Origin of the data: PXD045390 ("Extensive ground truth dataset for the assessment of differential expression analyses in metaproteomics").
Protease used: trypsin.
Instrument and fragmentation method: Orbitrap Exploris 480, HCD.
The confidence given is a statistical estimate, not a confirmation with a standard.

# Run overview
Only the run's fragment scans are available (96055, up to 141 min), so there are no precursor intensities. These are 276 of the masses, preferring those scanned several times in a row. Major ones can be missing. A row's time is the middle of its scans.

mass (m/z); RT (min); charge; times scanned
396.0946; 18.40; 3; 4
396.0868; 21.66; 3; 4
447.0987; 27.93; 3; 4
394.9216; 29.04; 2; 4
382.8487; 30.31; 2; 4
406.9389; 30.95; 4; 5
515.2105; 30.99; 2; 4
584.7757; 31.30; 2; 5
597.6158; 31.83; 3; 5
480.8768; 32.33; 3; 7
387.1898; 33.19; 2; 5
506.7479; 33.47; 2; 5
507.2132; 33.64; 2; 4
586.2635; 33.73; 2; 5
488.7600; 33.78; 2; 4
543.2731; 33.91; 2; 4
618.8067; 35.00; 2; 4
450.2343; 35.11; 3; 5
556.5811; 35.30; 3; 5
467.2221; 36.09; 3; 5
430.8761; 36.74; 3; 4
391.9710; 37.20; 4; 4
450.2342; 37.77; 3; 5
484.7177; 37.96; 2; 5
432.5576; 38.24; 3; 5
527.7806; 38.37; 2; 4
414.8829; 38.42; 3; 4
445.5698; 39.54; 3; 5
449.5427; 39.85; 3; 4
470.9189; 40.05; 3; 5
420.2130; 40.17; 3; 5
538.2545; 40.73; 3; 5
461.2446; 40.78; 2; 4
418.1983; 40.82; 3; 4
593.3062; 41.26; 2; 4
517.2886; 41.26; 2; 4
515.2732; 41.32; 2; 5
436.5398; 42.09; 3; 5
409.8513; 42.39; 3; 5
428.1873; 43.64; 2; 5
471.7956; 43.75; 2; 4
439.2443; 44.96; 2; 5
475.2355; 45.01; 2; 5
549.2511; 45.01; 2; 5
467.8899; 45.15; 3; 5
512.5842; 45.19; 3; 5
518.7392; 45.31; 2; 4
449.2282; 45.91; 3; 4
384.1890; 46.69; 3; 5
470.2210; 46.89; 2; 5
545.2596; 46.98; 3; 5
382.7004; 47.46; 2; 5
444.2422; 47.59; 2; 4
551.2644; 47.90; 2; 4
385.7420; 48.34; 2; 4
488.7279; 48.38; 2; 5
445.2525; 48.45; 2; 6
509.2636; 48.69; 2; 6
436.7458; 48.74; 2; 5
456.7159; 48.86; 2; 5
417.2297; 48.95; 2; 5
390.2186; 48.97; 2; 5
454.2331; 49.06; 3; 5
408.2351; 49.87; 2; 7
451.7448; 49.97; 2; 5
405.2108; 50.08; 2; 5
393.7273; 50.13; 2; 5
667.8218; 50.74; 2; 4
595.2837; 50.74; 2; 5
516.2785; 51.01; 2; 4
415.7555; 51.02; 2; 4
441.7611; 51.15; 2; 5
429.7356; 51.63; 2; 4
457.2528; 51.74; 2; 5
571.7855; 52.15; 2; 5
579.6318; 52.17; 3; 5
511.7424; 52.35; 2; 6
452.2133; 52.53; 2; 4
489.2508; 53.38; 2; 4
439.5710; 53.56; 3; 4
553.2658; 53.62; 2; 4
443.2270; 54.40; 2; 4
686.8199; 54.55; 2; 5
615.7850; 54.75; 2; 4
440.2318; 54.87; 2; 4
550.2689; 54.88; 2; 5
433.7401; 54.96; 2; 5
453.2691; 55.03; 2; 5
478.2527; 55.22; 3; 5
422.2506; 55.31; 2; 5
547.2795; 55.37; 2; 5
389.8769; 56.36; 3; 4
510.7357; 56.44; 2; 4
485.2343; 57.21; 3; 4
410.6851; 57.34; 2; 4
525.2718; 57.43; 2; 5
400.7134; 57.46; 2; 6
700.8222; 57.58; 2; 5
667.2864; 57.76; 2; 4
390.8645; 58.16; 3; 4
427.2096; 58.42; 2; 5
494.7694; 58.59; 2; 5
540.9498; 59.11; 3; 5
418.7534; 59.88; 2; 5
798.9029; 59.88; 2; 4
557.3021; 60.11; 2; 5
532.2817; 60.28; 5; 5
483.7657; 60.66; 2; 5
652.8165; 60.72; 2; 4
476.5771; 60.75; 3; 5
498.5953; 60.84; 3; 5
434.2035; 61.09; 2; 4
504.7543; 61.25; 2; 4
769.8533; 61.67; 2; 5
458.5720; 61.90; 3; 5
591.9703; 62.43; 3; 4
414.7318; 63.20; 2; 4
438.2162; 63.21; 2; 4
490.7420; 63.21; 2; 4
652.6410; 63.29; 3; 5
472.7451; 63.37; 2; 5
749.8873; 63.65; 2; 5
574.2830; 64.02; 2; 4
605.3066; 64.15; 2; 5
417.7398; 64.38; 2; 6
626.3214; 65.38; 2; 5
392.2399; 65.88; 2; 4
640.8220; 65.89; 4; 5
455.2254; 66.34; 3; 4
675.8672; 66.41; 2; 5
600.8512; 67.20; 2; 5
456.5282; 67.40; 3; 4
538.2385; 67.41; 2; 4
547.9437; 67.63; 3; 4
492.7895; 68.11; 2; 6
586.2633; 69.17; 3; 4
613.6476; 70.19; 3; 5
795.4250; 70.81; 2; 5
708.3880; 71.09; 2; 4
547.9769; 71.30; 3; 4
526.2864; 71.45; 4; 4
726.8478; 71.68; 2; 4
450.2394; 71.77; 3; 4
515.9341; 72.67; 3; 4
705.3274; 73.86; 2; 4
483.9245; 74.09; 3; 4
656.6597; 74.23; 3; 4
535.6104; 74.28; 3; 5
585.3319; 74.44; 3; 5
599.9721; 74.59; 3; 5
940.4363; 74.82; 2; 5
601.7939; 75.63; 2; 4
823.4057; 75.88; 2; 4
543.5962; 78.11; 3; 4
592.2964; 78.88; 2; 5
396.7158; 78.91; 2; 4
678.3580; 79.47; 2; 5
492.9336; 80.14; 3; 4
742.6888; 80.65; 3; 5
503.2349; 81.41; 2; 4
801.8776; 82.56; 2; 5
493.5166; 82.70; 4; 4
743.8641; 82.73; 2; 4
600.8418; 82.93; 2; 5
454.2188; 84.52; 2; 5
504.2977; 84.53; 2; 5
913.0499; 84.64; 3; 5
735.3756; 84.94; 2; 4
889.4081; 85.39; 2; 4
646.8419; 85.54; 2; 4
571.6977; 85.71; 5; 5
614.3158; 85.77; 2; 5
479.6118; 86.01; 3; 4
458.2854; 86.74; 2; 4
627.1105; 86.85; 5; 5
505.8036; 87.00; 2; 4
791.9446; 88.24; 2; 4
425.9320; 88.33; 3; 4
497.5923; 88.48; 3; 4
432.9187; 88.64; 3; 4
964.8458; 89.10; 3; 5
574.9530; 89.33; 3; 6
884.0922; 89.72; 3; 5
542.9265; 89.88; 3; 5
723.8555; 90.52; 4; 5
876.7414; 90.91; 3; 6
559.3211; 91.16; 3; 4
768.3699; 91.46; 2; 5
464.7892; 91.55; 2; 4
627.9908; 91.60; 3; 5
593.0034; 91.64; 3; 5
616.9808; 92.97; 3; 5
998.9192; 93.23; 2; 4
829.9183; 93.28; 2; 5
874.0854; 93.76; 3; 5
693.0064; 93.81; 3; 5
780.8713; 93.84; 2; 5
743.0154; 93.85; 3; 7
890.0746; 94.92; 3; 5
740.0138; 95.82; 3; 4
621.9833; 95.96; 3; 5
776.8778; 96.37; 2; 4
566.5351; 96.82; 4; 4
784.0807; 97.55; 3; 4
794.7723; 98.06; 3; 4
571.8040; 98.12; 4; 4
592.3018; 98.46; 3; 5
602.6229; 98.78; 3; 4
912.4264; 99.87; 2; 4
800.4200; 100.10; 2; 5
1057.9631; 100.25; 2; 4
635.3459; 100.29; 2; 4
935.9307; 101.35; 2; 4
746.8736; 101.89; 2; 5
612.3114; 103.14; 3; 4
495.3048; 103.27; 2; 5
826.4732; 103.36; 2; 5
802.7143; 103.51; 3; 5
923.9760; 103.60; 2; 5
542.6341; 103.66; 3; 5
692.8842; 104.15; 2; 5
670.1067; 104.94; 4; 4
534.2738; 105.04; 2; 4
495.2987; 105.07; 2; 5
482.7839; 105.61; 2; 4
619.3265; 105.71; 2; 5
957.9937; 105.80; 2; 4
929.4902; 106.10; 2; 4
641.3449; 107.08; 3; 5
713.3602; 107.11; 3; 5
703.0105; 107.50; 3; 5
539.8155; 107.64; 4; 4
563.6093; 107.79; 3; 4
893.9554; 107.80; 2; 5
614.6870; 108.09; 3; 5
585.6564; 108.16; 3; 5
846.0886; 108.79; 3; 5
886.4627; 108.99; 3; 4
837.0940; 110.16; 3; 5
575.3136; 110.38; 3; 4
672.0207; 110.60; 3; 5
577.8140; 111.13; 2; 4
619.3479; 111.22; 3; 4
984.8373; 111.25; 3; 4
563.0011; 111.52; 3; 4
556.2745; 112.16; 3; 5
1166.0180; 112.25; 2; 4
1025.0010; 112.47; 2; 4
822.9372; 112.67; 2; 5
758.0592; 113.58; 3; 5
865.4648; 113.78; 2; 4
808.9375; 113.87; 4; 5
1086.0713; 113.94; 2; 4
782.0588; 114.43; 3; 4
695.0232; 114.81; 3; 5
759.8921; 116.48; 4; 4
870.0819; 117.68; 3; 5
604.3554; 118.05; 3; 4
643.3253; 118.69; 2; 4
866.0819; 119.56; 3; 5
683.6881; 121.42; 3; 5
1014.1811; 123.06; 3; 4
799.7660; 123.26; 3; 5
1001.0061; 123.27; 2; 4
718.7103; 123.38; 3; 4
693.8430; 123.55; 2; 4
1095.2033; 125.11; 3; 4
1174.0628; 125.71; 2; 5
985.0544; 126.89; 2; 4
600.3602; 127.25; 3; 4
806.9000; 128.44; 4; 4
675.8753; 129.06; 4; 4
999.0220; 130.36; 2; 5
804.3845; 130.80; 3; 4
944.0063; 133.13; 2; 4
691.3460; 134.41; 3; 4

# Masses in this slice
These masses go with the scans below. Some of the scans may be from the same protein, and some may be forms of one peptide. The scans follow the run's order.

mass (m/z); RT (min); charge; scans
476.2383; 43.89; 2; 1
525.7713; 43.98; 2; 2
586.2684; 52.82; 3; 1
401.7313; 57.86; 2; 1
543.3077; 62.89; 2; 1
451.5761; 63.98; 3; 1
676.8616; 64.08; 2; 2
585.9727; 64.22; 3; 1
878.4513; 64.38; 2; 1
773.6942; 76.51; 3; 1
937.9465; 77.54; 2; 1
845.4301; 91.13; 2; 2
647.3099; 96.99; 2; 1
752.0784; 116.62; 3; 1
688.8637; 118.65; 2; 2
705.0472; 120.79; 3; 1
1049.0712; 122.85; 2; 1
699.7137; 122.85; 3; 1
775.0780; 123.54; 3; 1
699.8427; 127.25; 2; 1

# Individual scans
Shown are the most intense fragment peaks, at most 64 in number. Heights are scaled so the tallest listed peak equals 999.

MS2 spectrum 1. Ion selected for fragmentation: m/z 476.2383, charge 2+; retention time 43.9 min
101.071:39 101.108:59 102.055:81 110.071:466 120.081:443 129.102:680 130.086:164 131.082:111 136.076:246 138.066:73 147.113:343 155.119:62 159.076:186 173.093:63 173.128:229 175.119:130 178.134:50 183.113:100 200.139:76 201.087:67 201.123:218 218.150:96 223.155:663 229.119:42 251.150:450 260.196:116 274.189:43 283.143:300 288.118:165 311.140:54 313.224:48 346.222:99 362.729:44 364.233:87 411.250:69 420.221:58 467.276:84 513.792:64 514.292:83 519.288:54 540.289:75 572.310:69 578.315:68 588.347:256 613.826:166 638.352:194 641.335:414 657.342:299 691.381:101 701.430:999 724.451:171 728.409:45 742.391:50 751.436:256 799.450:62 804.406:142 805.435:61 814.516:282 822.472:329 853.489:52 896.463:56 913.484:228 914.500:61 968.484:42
Peak identities: y1+ (175.12), y2+ (274.19), y3+ (411.25), y4+ (540.29), y5+ (641.34), y6+ (804.41), b2+ (311.14), a2+ (283.14), imm E (102.06), imm H (110.07), imm F (120.08), imm Y (136.08)
Putative peptide: FYTEHVR, very likely

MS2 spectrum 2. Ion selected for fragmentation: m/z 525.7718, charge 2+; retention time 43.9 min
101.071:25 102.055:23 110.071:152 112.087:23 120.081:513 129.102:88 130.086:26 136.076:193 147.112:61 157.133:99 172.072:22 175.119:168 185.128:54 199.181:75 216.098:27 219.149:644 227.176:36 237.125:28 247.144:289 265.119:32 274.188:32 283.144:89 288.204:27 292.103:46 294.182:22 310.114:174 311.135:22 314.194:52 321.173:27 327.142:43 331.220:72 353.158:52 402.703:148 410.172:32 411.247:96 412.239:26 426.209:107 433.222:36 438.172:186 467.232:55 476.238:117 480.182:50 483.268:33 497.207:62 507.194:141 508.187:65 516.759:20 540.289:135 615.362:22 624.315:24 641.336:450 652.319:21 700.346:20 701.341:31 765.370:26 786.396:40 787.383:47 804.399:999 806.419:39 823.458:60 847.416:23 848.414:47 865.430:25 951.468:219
Against scan 1, this peptide measures about 99.07 Da heavier. Recurring here: scan 1's y1+, y2+, y3+, y4+, y5+ and y6+.
Peak identities: y1+ (175.12), y2+ (274.19), y3+ (411.25), y4+ (540.29), y5+ (641.34), y5++ (321.17), y6+ (804.40), y6++ (402.70), y7+ (951.47), y7++ (476.24), b2+ (247.14), y5-NH3+ (624.32), y6-H2O+ (786.40), y7-H2O++ (467.23), a2+ (219.15), int. YT-CO (237.13), int. YT (265.12), imm E (102.06), imm H (110.07), imm R-NH3 (112.09), imm F (120.08), imm Y (136.08)
Putative peptide: VFYTEHVR, near certain

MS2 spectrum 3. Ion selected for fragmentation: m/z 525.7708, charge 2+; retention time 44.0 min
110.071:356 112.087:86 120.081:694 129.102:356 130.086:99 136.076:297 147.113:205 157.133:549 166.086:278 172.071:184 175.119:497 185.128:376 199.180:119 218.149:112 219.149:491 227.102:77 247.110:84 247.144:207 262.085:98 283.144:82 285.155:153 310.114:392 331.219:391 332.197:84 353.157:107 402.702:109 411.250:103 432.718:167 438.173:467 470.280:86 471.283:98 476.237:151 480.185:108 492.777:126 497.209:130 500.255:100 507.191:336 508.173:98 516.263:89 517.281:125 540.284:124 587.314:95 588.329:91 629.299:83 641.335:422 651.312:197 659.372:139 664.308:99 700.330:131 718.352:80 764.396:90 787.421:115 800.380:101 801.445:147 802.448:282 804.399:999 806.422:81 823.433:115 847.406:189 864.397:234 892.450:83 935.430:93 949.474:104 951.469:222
Same precursor as scan 2 and at about the same time. Recurring here: that scan's y1+, y3+, y4+, y5+, y6+, y6++, y7+ and y7++.
Peak identities: y1+ (175.12), y3+ (411.25), y4+ (540.28), y5+ (641.34), y6+ (804.40), y6++ (402.70), y7+ (951.47), y7++ (476.24), b2+ (247.14), a2+ (219.15), imm H (110.07), imm R-NH3 (112.09), imm F (120.08), imm Y (136.08)
Putative peptide: VFYTEHVR, near certain

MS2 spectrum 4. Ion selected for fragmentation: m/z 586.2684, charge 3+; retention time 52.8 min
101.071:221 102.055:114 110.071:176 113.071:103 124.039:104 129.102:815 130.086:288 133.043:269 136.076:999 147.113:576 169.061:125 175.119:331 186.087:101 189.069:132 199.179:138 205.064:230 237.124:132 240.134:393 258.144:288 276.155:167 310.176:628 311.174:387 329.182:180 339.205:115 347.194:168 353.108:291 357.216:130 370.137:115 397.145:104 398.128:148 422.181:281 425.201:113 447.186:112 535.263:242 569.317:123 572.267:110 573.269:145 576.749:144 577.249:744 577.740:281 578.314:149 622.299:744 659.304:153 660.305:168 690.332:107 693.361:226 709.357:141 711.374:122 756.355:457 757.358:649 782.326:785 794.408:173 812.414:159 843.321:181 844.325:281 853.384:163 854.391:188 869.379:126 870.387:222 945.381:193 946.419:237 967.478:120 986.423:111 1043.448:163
Peak identities: y1+ (175.12), y3+ (422.18), y4+ (535.26), y5+ (622.30), y6+ (782.33), y7+ (945.38), b2+ (258.14), b3+ (357.22), b7+ (711.37), b8+ (812.41), b2-H2O+ (240.13), b3-H2O+ (339.21), b7-H2O+ (693.36), b8-H2O+ (794.41), b12-H2O++ (659.30), a1+ (102.06), imm C(cam) (133.04), imm Y (136.08)
Putative peptide: EKVPEGATYC[+57.0215]SLC[+57.0215]SR, near certain

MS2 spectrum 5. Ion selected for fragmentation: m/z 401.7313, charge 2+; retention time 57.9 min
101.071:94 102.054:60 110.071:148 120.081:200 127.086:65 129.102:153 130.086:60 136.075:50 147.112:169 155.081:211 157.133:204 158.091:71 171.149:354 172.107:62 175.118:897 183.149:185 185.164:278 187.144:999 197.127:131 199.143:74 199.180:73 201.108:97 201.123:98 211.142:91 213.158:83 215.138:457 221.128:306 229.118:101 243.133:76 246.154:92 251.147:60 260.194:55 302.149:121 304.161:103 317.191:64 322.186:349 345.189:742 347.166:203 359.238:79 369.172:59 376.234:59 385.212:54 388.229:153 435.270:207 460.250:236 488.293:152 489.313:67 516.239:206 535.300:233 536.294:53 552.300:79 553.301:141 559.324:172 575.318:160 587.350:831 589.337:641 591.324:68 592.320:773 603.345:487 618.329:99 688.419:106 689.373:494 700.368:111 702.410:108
Peak identities: y1+ (175.12), y2+ (246.15), y3+ (317.19), y4+ (388.23), y5+ (535.30), y6+ (592.32), y7+ (689.37), y7++ (345.19), b2+ (211.14), y1-NH3+ (158.09), a2+ (183.15), int. PGF (302.15), imm F (120.08)
Putative peptide: IPGFAAAR, near certain

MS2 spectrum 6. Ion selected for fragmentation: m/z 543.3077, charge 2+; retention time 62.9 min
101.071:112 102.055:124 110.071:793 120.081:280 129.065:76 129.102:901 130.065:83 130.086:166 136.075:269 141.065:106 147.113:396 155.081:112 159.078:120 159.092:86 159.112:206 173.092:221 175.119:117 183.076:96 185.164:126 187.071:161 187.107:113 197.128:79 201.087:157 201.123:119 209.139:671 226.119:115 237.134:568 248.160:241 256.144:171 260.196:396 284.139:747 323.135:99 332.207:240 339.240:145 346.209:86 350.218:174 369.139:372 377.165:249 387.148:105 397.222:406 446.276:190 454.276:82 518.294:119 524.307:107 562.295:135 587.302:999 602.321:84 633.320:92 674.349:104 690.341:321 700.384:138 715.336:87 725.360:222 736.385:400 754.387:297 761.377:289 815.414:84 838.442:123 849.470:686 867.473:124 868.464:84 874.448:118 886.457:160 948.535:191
Peak identities: y1+ (147.11), y2+ (248.16), y4+ (524.31), y6+ (736.39), y7+ (849.47), y8+ (948.54), b2+ (237.13), b3+ (350.22), b5+ (562.30), b6+ (725.36), b7+ (838.44), y1-H2O+ (129.10), y1-NH3+ (130.09), b3-H2O+ (332.21), a2+ (209.14), imm H (110.07), imm Y (136.08)
Putative peptide: HVLPDYLTK, very likely

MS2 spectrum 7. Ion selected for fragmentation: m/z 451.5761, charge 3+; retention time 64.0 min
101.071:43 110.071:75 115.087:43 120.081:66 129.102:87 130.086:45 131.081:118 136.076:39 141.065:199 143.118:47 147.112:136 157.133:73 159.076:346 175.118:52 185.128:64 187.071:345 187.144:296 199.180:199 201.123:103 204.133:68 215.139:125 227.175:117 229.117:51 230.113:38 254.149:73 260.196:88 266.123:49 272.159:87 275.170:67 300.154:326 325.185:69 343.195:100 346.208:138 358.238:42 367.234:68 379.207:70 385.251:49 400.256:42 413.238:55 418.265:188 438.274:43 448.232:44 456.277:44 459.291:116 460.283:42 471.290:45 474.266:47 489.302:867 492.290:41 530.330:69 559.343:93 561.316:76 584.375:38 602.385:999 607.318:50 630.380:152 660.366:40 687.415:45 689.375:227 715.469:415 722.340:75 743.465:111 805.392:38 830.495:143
Peak identities: y1+ (147.11), y2+ (204.13), y3+ (275.17), y4+ (346.21), y5+ (459.29), y6+ (530.33), b2+ (266.12), b3+ (379.21), b4+ (492.29), b5+ (607.32), b6+ (722.34), y1-H2O+ (129.10), y1-NH3+ (130.09), imm Q (101.07), imm H (110.07)
Putative peptide: HQLLDDTALAAGK, very likely
Probably mixed in: ADIIAGTIK [z=2] - b2+ (187.07), y2+ (260.20), b3+ (300.15), b4+ (413.24), y4+ (418.27), y5+ (489.30), y6+ (602.39), y7+ (715.47), y8+ (830.50)

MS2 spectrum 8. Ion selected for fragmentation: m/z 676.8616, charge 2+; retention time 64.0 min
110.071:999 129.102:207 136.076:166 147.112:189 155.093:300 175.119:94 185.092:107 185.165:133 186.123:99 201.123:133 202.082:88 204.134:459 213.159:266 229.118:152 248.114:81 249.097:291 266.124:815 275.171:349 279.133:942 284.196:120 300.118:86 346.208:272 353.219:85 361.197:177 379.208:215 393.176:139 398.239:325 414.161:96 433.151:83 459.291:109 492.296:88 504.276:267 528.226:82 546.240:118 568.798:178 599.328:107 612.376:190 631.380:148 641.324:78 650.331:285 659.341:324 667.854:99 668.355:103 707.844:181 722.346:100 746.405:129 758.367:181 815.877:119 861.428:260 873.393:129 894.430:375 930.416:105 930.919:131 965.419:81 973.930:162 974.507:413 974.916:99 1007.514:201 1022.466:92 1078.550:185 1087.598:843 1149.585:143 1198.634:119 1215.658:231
Same neutral mass as scan 7, in a different charge state and at about the same time. The peaks in common include that scan's b3+, b4+, b6+, y1+, y2+, y3+, y4+ and y5+.
Peak identities: y1+ (147.11), y2+ (204.13), y3+ (275.17), y4+ (346.21), y5+ (459.29), y7+ (631.38), y8+ (746.41), y9+ (861.43), y10+ (974.51), y11+ (1087.60), y12+ (1215.66), b2+ (266.12), b3+ (379.21), b4+ (492.30), b6+ (722.35), b8+ (894.43), b9+ (1007.51), b10+ (1078.55), b11+ (1149.59), y1-H2O+ (129.10), y2-H2O+ (186.12), y12-NH3+ (1198.63), y12-H2O++ (599.33), b2-H2O+ (248.11), b2-NH3+ (249.10), b3-H2O+ (361.20), p-H2O++ (667.85), int. LD-CO (201.12), int. LD (229.12), imm H (110.07), p-H2O++ isotope (668.36)
Putative peptide: HQLLDDTALAAGK, near certain

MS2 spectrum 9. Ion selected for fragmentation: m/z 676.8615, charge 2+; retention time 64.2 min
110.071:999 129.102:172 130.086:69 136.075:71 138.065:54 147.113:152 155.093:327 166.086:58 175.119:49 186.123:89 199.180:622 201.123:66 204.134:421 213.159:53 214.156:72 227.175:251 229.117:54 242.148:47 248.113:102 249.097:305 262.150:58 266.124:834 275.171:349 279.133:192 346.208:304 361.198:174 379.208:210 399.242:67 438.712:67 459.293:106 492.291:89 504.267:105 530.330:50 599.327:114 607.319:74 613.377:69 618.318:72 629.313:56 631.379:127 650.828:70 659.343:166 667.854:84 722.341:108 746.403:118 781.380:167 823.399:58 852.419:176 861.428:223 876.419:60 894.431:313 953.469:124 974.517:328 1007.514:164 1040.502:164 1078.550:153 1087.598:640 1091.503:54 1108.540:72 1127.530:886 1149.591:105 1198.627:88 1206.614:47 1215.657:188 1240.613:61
The same precursor as scan 8 and at about the same time. Shared peaks include scan 8's y4+, y5+, y7+, y8+, y9+, y10+, y11+ and y12+.
Peak identities: y1+ (147.11), y2+ (204.13), y3+ (275.17), y4+ (346.21), y5+ (459.29), y6+ (530.33), y7+ (631.38), y8+ (746.40), y9+ (861.43), y10+ (974.52), y11+ (1087.60), y12+ (1215.66), b2+ (266.12), b3+ (379.21), b4+ (492.29), b5+ (607.32), b6+ (722.34), b7+ (823.40), b8+ (894.43), b9+ (1007.51), b10+ (1078.55), b11+ (1149.59), b12+ (1206.61), y1-H2O+ (129.10), y1-NH3+ (130.09), y2-H2O+ (186.12), y12-NH3+ (1198.63), y12-H2O++ (599.33), b2-H2O+ (248.11), b2-NH3+ (249.10), b3-H2O+ (361.20), b8-H2O+ (876.42), b8-H2O++ (438.71), p-H2O++ (667.85), int. LD-CO (201.12), int. QL-CO (214.16), int. LD (229.12), int. QL (242.15), imm H (110.07)
Putative peptide: HQLLDDTALAAGK, near certain
Probably mixed in: IISSTAYNLESR [z=2] - y1+ (175.12), b2+ (227.18), y2+ (262.15), y5+ (618.32), y6+ (781.38), y7+ (852.42), y8+ (953.47), y9+ (1040.50), y10+ (1127.53), y11+ (1240.61)

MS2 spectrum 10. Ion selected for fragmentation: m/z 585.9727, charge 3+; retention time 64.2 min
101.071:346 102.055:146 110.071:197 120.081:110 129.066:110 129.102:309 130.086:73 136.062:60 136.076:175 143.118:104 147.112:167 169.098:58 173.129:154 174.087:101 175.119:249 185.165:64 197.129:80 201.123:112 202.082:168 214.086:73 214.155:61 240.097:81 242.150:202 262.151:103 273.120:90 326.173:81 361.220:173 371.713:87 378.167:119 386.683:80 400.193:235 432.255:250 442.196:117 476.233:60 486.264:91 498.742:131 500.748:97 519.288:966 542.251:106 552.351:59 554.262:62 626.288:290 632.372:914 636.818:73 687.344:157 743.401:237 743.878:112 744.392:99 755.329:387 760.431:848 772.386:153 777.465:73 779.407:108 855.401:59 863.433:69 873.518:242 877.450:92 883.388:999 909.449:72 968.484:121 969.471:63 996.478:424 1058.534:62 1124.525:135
Peak identities: y1+ (175.12), y2+ (262.15), y3+ (361.22), y4+ (432.26), y5+ (519.29), y6+ (632.37), y7+ (760.43), y8+ (873.52), b3+ (400.19), b5+ (626.29), b6+ (755.33), b6++ (378.17), b7+ (883.39), b7++ (442.20), b8+ (996.48), b8++ (498.74), b9+ (1124.53), y7-NH3+ (743.40), y7-H2O++ (371.71), b9-NH3++ (554.26), a8+ (968.48), int. LS-CO (173.13), int. LS (201.12), int. QI-CO (214.16), int. QI (242.15), imm Q (101.07), imm E (102.06)
Putative peptide: DRQPEEQIQLSAVSR, near certain

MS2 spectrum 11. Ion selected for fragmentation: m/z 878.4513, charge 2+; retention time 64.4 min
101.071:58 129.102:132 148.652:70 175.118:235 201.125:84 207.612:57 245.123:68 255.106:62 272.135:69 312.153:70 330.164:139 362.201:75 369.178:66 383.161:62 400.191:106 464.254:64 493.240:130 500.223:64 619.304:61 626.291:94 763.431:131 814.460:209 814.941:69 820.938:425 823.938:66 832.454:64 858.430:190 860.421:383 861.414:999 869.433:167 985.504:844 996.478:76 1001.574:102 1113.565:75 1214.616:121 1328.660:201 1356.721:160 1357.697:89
The same neutral mass as scan 10, in a different charge state and at about the same time. Recurring here: scan 10's b3+, b5+, b8+ and y1+.
Peak identities: y1+ (175.12), y9+ (1001.57), y12+ (1356.72), y14++ (820.94), b2+ (272.14), b3+ (400.19), b5+ (626.29), b8+ (996.48), b10++ (619.30), y2-NH3+ (245.12), b2-NH3+ (255.11), b3-NH3+ (383.16), p-H2O++ (869.43), imm Q (101.07)
Putative peptide: DRQPEEQIQLSAVSR, near certain
Probably mixed in: VTEVNTQPTGDVLNNR [z=2] - b2+ (201.13), b3+ (330.16), y9+ (985.50), y10+ (1113.57), y11+ (1214.62), y12+ (1328.66)

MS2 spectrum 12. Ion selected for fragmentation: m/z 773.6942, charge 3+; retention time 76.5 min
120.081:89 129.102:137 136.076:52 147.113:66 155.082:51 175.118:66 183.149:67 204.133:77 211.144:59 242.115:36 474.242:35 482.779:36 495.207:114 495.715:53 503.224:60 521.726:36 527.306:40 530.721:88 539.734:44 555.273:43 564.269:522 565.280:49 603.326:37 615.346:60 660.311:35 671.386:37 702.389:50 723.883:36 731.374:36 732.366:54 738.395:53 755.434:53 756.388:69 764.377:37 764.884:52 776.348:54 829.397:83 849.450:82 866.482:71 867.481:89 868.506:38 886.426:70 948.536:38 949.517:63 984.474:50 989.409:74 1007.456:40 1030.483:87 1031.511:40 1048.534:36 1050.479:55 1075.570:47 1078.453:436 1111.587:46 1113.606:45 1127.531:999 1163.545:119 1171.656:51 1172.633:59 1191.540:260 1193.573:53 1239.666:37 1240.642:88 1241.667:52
Peak identities: y1+ (175.12), y7+ (829.40), y8+ (886.43), y10+ (1030.48), y11+ (1127.53), y11++ (564.27), b12+ (1078.45), b12++ (539.73), b13+ (1191.54), b11-H2O+ (989.41), b11-H2O++ (495.21), b12-H2O++ (530.72), a13+ (1163.55), int. PG (155.08), int. IP-CO (183.15), int. IP (211.14), int. PGS (242.12), imm F (120.08)
Putative peptide: DDGRGGAFSGSAIPGSGPEGEEIR at M+1, very likely

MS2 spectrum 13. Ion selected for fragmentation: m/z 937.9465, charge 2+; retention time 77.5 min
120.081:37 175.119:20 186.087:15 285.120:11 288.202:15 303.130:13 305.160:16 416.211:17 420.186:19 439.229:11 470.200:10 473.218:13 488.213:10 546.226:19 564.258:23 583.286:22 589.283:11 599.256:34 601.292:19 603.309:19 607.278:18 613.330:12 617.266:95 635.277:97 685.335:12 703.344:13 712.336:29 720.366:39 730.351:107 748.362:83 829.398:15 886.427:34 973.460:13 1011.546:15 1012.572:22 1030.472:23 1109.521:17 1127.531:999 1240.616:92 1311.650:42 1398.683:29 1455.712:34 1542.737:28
Peak identities: y1+ (175.12), y2+ (288.20), y5+ (603.31), y7+ (829.40), y8+ (886.43), y9+ (973.46), y10+ (1030.47), y11+ (1127.53), y12+ (1240.62), y13+ (1311.65), y14+ (1398.68), y15+ (1455.71), y16+ (1542.74), b3+ (186.09), b5+ (420.19), b8+ (635.28), b9+ (748.36), y11-H2O+ (1109.52), b7-H2O+ (546.23), b8-H2O+ (617.27), b9-H2O+ (730.35), a8+ (607.28), a9+ (720.37), int. SGSA (303.13), imm F (120.08)
Putative peptide: GGAFSGSAIPGSGPEGEEIR, near certain

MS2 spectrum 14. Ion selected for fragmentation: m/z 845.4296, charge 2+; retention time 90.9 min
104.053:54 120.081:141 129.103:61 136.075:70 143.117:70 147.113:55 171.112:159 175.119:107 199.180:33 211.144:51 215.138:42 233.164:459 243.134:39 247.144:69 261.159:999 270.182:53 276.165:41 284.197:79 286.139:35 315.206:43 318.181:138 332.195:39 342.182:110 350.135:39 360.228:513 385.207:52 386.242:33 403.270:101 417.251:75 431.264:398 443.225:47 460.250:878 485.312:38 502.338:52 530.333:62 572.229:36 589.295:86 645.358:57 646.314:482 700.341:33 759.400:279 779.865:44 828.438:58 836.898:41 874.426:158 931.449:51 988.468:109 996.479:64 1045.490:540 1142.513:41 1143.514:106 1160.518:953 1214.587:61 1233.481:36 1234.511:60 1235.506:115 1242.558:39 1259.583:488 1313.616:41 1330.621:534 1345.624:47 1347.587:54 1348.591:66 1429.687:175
Peak identities: y1+ (175.12), y2+ (276.17), y4+ (460.25), y5+ (589.30), y6+ (646.31), y7+ (759.40), y8+ (874.43), y9+ (988.47), y10+ (1045.49), y11+ (1160.52), y12+ (1259.58), y13+ (1330.62), y14+ (1429.69), b2+ (261.16), b3+ (360.23), b4+ (431.26), b5+ (530.33), b6+ (645.36), b9+ (931.45), y4-NH3+ (443.23), y11-H2O+ (1142.51), y12-NH3+ (1242.56), a2+ (233.16), a4+ (403.27), a5+ (502.34), int. VA-CO (143.12), int. VA (171.11), int. FV (247.14), int. VAV (270.18), int. AVD (286.14), int. FVA (318.18), int. VAVD (385.21), int. FVAV (417.25), imm F (120.08)
Putative peptide: LFVAVDGNDIGEPSTR, near certain

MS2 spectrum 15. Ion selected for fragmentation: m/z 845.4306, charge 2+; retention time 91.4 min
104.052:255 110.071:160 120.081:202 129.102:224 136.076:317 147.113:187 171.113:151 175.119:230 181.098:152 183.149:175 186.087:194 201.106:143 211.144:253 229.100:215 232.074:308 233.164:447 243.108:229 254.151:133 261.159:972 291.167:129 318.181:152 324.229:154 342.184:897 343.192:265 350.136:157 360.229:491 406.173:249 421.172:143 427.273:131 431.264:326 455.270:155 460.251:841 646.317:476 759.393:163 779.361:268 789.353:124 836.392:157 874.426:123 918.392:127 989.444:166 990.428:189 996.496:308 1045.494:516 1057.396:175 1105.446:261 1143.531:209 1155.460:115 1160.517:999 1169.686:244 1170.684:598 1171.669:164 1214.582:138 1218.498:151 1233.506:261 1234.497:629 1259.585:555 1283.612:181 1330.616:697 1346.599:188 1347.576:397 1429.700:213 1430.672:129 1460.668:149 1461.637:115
Same precursor as scan 14 and at about the same time. Shared peaks include scan 14's y6+, y7+, y8+, y10+, y11+, y12+, y13+ and y14+.
Peak identities: y1+ (175.12), y4+ (460.25), y6+ (646.32), y7+ (759.39), y8+ (874.43), y10+ (1045.49), y11+ (1160.52), y12+ (1259.59), y13+ (1330.62), y14+ (1429.70), b2+ (261.16), b3+ (360.23), b4+ (431.26), a2+ (233.16), int. FVA (318.18), imm F (120.08)
Putative peptide: LFVAVDGNDIGEPSTR, near certain
Probably mixed in: MPLIEDAESYTM[+15.9949]SGK [z=2] - y1+ (147.11), b2+ (229.10), y3+ (291.17), b3+ (342.18), b4+ (455.27), y8+ (918.39)

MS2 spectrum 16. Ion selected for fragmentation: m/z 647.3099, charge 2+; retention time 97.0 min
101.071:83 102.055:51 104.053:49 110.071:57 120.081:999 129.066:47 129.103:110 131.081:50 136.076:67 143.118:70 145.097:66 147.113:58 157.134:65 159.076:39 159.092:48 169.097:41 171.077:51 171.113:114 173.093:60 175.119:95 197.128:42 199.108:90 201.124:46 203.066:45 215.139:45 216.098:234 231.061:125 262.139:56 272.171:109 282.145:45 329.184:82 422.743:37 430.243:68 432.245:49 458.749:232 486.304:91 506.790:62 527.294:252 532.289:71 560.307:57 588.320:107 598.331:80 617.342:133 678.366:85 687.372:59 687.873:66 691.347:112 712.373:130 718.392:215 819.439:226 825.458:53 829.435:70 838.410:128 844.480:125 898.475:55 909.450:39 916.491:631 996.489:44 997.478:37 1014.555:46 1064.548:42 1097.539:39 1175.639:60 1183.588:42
Peak identities: y1+ (175.12), y2+ (272.17), y4+ (486.30), y5+ (617.34), y6+ (718.39), y7+ (819.44), y8+ (916.49), y8++ (458.75), y9++ (532.29), b2+ (231.06), y8-H2O+ (898.48), a2+ (203.07), int. PT-CO (171.11), int. TL-H2O (197.13), int. PT (199.11), int. TL (215.14), imm M (104.05), imm F (120.08)
Putative peptide: DDFPTTMTLPR, near certain
Probably mixed in: TAIARPPHPAYPTITSAFMQAVDK [z=4] - y1+ (147.11), b2+ (173.09), y2+ (262.14), y4+ (432.25), y5+ (560.31), y6+ (691.35), y7+ (838.41), b8+ (844.48), y8+ (909.45), b11+ (1175.64)

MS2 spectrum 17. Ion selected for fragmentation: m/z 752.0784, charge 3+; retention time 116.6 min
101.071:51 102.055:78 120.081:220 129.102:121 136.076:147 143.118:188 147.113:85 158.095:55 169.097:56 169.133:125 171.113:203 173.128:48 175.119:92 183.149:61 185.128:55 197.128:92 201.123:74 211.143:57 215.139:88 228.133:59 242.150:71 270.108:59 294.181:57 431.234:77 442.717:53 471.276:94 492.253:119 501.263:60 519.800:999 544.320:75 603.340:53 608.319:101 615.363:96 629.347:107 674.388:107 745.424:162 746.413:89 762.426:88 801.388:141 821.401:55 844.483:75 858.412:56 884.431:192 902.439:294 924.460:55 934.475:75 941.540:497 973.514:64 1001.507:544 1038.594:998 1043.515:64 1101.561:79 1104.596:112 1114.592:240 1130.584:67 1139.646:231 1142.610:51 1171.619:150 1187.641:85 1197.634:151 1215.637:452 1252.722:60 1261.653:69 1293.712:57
Peak identities: y1+ (175.12), y5+ (603.34), y6+ (674.39), y7+ (745.42), y8+ (844.48), y9+ (941.54), y9++ (471.28), y10+ (1038.59), y10++ (519.80), y11+ (1139.65), y12+ (1252.72), b3++ (201.12), b5+ (629.35), b7+ (801.39), b8+ (902.44), b9+ (1001.51), b9++ (501.26), b10+ (1114.59), b11+ (1215.64), b11++ (608.32), y1-NH3+ (158.10), b8-H2O+ (884.43), b8-H2O++ (442.72), b9-H2O++ (492.25), b11-H2O+ (1197.63), a9+ (973.51), a11+ (1187.64), int. VA-CO (143.12), int. PV-CO (169.13), int. VA (171.11), int. PV (197.13), int. LT (215.14), int. VAA (242.15), int. PPV (294.18), imm E (102.06)
Putative peptide: RMLLDGDTVLTPPVAAVESLR at M+1, near certain

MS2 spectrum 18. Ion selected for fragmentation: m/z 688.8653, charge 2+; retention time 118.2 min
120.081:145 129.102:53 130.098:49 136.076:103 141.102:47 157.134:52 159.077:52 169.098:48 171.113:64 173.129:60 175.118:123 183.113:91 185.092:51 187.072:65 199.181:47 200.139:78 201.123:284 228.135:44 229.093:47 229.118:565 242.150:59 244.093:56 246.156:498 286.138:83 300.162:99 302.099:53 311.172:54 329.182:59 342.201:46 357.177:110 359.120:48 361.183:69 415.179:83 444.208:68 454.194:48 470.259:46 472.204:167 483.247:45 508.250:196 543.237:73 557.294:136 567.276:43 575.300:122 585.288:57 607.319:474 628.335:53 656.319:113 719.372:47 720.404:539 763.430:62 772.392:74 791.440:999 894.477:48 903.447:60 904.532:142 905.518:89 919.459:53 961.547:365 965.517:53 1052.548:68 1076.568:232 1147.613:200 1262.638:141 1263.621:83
Peak identities: y1+ (175.12), y2+ (246.16), y3+ (361.18), y4+ (508.25), y5+ (607.32), y6+ (720.40), y7+ (791.44), y8+ (904.53), y9+ (961.55), y10+ (1076.57), y11+ (1147.61), y12+ (1262.64), b2+ (229.12), b4+ (415.18), b5+ (472.20), b6+ (585.29), b7+ (656.32), b5-H2O+ (454.19), b6-H2O+ (567.28), a2+ (201.12), a5+ (444.21), a6+ (557.29), int. DA-CO (159.08), int. GL (171.11), int. DA (187.07), int. GLA (242.15), int. ADG (244.09), int. DGL (286.14), int. DAD (302.10), int. ADGL (357.18), int. DADG (359.12), imm F (120.08)
Putative peptide: LDADGLAIVFDAR at M+1, near certain

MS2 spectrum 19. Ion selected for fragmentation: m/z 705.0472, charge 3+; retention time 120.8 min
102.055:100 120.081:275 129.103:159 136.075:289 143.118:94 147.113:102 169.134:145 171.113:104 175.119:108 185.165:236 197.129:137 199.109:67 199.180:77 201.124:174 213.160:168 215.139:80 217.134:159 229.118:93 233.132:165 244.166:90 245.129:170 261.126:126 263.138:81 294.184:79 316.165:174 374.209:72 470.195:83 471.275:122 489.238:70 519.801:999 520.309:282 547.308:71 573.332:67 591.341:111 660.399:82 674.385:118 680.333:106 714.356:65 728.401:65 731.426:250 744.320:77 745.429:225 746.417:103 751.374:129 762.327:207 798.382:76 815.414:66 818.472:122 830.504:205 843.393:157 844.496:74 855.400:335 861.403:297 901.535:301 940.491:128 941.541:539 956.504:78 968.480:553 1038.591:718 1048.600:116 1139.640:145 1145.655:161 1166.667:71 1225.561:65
Peak identities: y1+ (175.12), y6+ (674.39), y7+ (745.43), y8+ (844.50), y9+ (941.54), y9++ (471.28), y10+ (1038.59), y10++ (519.80), y11+ (1139.64), b2+ (261.13), b3+ (374.21), b4+ (489.24), b7+ (762.33), b8+ (861.40), y7-NH3+ (728.40), b2-CH4SO+ (197.13), b7-H2O+ (744.32), b8-H2O+ (843.39), a2+ (233.13), int. PPV (294.18), imm E (102.06)
Putative peptide: M[+15.9949]LLDGDTVLTPPVAAVESLR, near certain

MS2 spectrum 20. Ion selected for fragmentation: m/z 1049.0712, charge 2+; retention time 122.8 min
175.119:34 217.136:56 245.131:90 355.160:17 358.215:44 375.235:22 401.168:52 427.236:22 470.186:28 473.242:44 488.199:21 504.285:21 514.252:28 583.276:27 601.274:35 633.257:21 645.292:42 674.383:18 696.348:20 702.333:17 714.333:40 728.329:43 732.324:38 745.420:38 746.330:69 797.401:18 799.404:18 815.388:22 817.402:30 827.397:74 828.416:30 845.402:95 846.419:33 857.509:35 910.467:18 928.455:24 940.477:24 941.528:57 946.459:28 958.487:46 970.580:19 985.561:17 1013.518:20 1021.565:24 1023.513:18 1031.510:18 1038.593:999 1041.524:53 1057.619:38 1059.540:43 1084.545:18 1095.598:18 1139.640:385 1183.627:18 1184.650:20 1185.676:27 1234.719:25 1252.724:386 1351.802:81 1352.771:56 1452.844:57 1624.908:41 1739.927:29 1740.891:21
Against scan 19, this peptide measures about 15.99 Da lighter. The peaks in common include that scan's y1+, y6+, y7+, y10+ and y11+. Shifted by that mass: that scan's b2+ to 245.13, b3+ to 358.22, b4+ to 473.24, b7+ to 746.33, b8+ to 845.40.
Peak identities: y1+ (175.12), y3+ (375.24), y6+ (674.38), y7+ (745.42), y10+ (1038.59), y11+ (1139.64), y12+ (1252.72), y13+ (1351.80), y14+ (1452.84), y16+ (1624.91), y17+ (1739.93), b2+ (245.13), b3+ (358.22), b4+ (473.24), b6+ (645.29), b7+ (746.33), b8+ (845.40), b9+ (958.49), b10+ (1059.54), y10-NH3+ (1021.57), y12-H2O+ (1234.72), b7-H2O+ (728.33), b8-H2O+ (827.40), b9-H2O+ (940.48), b10-H2O+ (1041.52), a2+ (217.14), int. LDGD (401.17)
Putative peptide: MLLDGDTVLTPPVAAVESLR, near certain
Probably mixed in: ALEIAEEKEAVAQFGSSDSGASLGDILGAALK [z=3] - y9+ (857.51), b9+ (1013.52), y11+ (1057.62), b10+ (1084.55), b11+ (1183.63), y13+ (1185.68)

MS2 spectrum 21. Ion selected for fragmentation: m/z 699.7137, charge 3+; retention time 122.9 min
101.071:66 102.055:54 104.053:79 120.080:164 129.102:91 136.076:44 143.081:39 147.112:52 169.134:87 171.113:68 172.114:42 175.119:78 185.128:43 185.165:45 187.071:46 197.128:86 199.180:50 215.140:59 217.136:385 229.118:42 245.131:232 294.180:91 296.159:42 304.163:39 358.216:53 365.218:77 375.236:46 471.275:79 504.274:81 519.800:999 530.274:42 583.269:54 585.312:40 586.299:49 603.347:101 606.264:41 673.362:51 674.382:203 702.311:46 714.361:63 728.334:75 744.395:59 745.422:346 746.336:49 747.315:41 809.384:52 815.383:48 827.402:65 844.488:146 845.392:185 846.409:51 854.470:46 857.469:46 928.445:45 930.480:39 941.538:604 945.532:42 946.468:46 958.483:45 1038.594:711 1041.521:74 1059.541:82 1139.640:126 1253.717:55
The same neutral mass as scan 20, at another charge and at about the same time. Recurring here: scan 20's b9+, b10+, y1+, y3+, y6+, y7+, y10+ and y11+.
Peak identities: y1+ (175.12), y3+ (375.24), y4+ (504.27), y5+ (603.35), y6+ (674.38), y7+ (745.42), y8+ (844.49), y9+ (941.54), y9++ (471.28), y10+ (1038.59), y10++ (519.80), y11+ (1139.64), b2+ (245.13), b3+ (358.22), b7+ (746.34), b9+ (958.48), b10+ (1059.54), b7-H2O+ (728.33), b8-H2O+ (827.40), b10-H2O+ (1041.52), a2+ (217.14), int. AA (143.08), int. PV-CO (169.13), int. VA (171.11), int. PV (197.13), int. LT (215.14), int. LD (229.12), int. PPV (294.18), int. TPP (296.16), int. PPVA (365.22), imm E (102.06), imm M (104.05)
Putative peptide: MLLDGDTVLTPPVAAVESLR, near certain

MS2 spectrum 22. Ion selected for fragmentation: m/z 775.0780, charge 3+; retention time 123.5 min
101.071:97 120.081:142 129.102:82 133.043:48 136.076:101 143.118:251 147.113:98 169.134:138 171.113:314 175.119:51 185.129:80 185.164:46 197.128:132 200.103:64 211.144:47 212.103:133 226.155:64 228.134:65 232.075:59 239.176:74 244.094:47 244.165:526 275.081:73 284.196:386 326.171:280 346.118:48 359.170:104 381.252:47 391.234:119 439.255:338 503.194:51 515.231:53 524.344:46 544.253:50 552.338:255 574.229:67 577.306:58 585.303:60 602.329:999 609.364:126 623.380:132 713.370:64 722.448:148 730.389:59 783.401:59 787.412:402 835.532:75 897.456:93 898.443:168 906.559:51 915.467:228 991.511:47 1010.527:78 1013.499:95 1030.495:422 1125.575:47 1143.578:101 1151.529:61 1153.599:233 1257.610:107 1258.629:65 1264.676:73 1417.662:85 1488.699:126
Peak identities: y1+ (147.11), y2+ (244.17), y3+ (391.23), y5+ (602.33), y6+ (730.39), y7+ (787.41), y8+ (915.47), y9+ (1030.50), y10+ (1143.58), y11+ (1257.61), y12+ (1417.66), y13+ (1488.70), b2+ (171.11), b3+ (284.20), b4+ (381.25), b6+ (609.36), b7+ (722.45), b8+ (835.53), b9+ (906.56), y1-H2O+ (129.10), y2-H2O+ (226.16), y5-NH3+ (585.30), y6-NH3+ (713.37), y8-NH3+ (898.44), y10-H2O+ (1125.58), a2+ (143.12), int. PV-CO (169.13), int. IA (185.13), int. PV (197.13), int. LP (211.14), int. PN (212.10), int. NL (228.13), int. AC[+57.0215] (232.08), int. DQ (244.09), int. C[+57.0215]N (275.08), int. PVE (326.17), int. AC[+57.0215]N (346.12), int. PNF (359.17), int. LPVE (439.26), int. C[+57.0215]NLD (503.19), int. PVELI (552.34), int. PVELIA (623.38), imm Q (101.07), imm F (120.08), imm C(cam) (133.04)
Putative peptide: GLLPVELIAC[+57.0215]NLDQGQPNFPK, near certain

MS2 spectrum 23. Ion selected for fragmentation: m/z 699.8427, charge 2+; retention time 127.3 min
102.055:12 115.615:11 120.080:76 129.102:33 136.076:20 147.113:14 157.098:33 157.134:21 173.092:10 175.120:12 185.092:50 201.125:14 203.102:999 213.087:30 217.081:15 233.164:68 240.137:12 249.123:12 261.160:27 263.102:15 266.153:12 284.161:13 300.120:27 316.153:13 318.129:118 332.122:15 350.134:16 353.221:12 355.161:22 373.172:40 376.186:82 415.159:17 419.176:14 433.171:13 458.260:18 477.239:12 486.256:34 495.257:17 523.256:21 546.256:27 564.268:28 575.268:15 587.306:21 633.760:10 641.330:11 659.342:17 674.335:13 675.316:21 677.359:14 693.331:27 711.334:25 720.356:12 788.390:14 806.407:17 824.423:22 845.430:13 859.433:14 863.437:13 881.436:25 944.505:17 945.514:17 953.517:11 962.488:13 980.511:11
Peak identities: y2+ (203.10), y3+ (318.13), y4+ (419.18), y6+ (575.27), b2+ (261.16), b3+ (376.19), b4+ (523.26), b6+ (711.33), b7+ (824.42), b8+ (881.44), b9+ (980.51), y2-H2O+ (185.09), y3-H2O+ (300.12), b6-H2O+ (693.33), b7-H2O+ (806.41), b8-H2O+ (863.44), b9-H2O+ (962.49), a2+ (233.16), a4+ (495.26), int. GV-CO (129.10), int. GV (157.10), int. VT (201.13), int. DP (213.09), int. TD (217.08), int. FD (263.10), int. DFS-H2O (332.12), int. DFS (350.13), int. GVTD (373.17), imm F (120.08)
Putative peptide: LFDFSTLGVTDPS, near certain

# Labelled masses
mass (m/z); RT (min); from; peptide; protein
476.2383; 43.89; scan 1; FYTEHVR; beta-fructofuranosidase (Q1M3Q6)
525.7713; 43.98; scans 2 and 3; VFYTEHVR; beta-fructofuranosidase (Q1M3Q6)
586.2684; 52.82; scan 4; EKVPEGATYC[+57.0215]SLC[+57.0215]SR; ttcA
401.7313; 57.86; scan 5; IPGFAAAR; beta-fructofuranosidase (Q1M3Q6)
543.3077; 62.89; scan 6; HVLPDYLTK; ttcA
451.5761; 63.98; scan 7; HQLLDDTALAAGK; beta-fructofuranosidase (Q1M3Q6)
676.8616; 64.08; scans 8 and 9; HQLLDDTALAAGK; beta-fructofuranosidase (Q1M3Q6)
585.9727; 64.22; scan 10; DRQPEEQIQLSAVSR; beta-fructofuranosidase (Q1M3Q6)
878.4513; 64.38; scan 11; DRQPEEQIQLSAVSR; beta-fructofuranosidase (Q1M3Q6)
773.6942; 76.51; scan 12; DDGRGGAFSGSAIPGSGPEGEEIR at M+1; beta-fructofuranosidase (Q1M3Q6)
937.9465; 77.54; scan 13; GGAFSGSAIPGSGPEGEEIR; beta-fructofuranosidase (Q1M3Q6)
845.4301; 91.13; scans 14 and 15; LFVAVDGNDIGEPSTR; beta-fructofuranosidase (Q1M3Q6)
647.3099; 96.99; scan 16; DDFPTTMTLPR; beta-fructofuranosidase (Q1M3Q6)
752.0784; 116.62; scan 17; RMLLDGDTVLTPPVAAVESLR at M+1; beta-fructofuranosidase (Q1M3Q6)
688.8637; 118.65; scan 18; LDADGLAIVFDAR at M+1; beta-fructofuranosidase (Q1M3Q6)
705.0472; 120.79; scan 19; M[+15.9949]LLDGDTVLTPPVAAVESLR; beta-fructofuranosidase (Q1M3Q6)
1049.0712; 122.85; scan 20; MLLDGDTVLTPPVAAVESLR; beta-fructofuranosidase (Q1M3Q6)
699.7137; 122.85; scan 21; MLLDGDTVLTPPVAAVESLR; beta-fructofuranosidase (Q1M3Q6)
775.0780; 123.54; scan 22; GLLPVELIAC[+57.0215]NLDQGQPNFPK; ttcA
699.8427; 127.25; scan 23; LFDFSTLGVTDPS; ttcA

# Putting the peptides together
- Scans 1, 2, 3, 5, 7, 8, 9, 10, 11, 12, 13, 14, 15, 16, 17, 18, 19, 20 and 21: 12 peptides of beta-fructofuranosidase (pRL120559, Q1M3Q6, Rhizobium johnstonii). These scans cover residues 40-55, 186-232, 406-450, 487-499 and 541-548 of its 566 residues.
- Scans 4, 6, 22 and 23: 4 peptides of tRNA-cytidine(32) 2-sulfurtransferase (ttcA, Q1MG13, Rhizobium johnstonii). These scans cover residues 84-113, 131-145 and 277-289 of its 289 residues.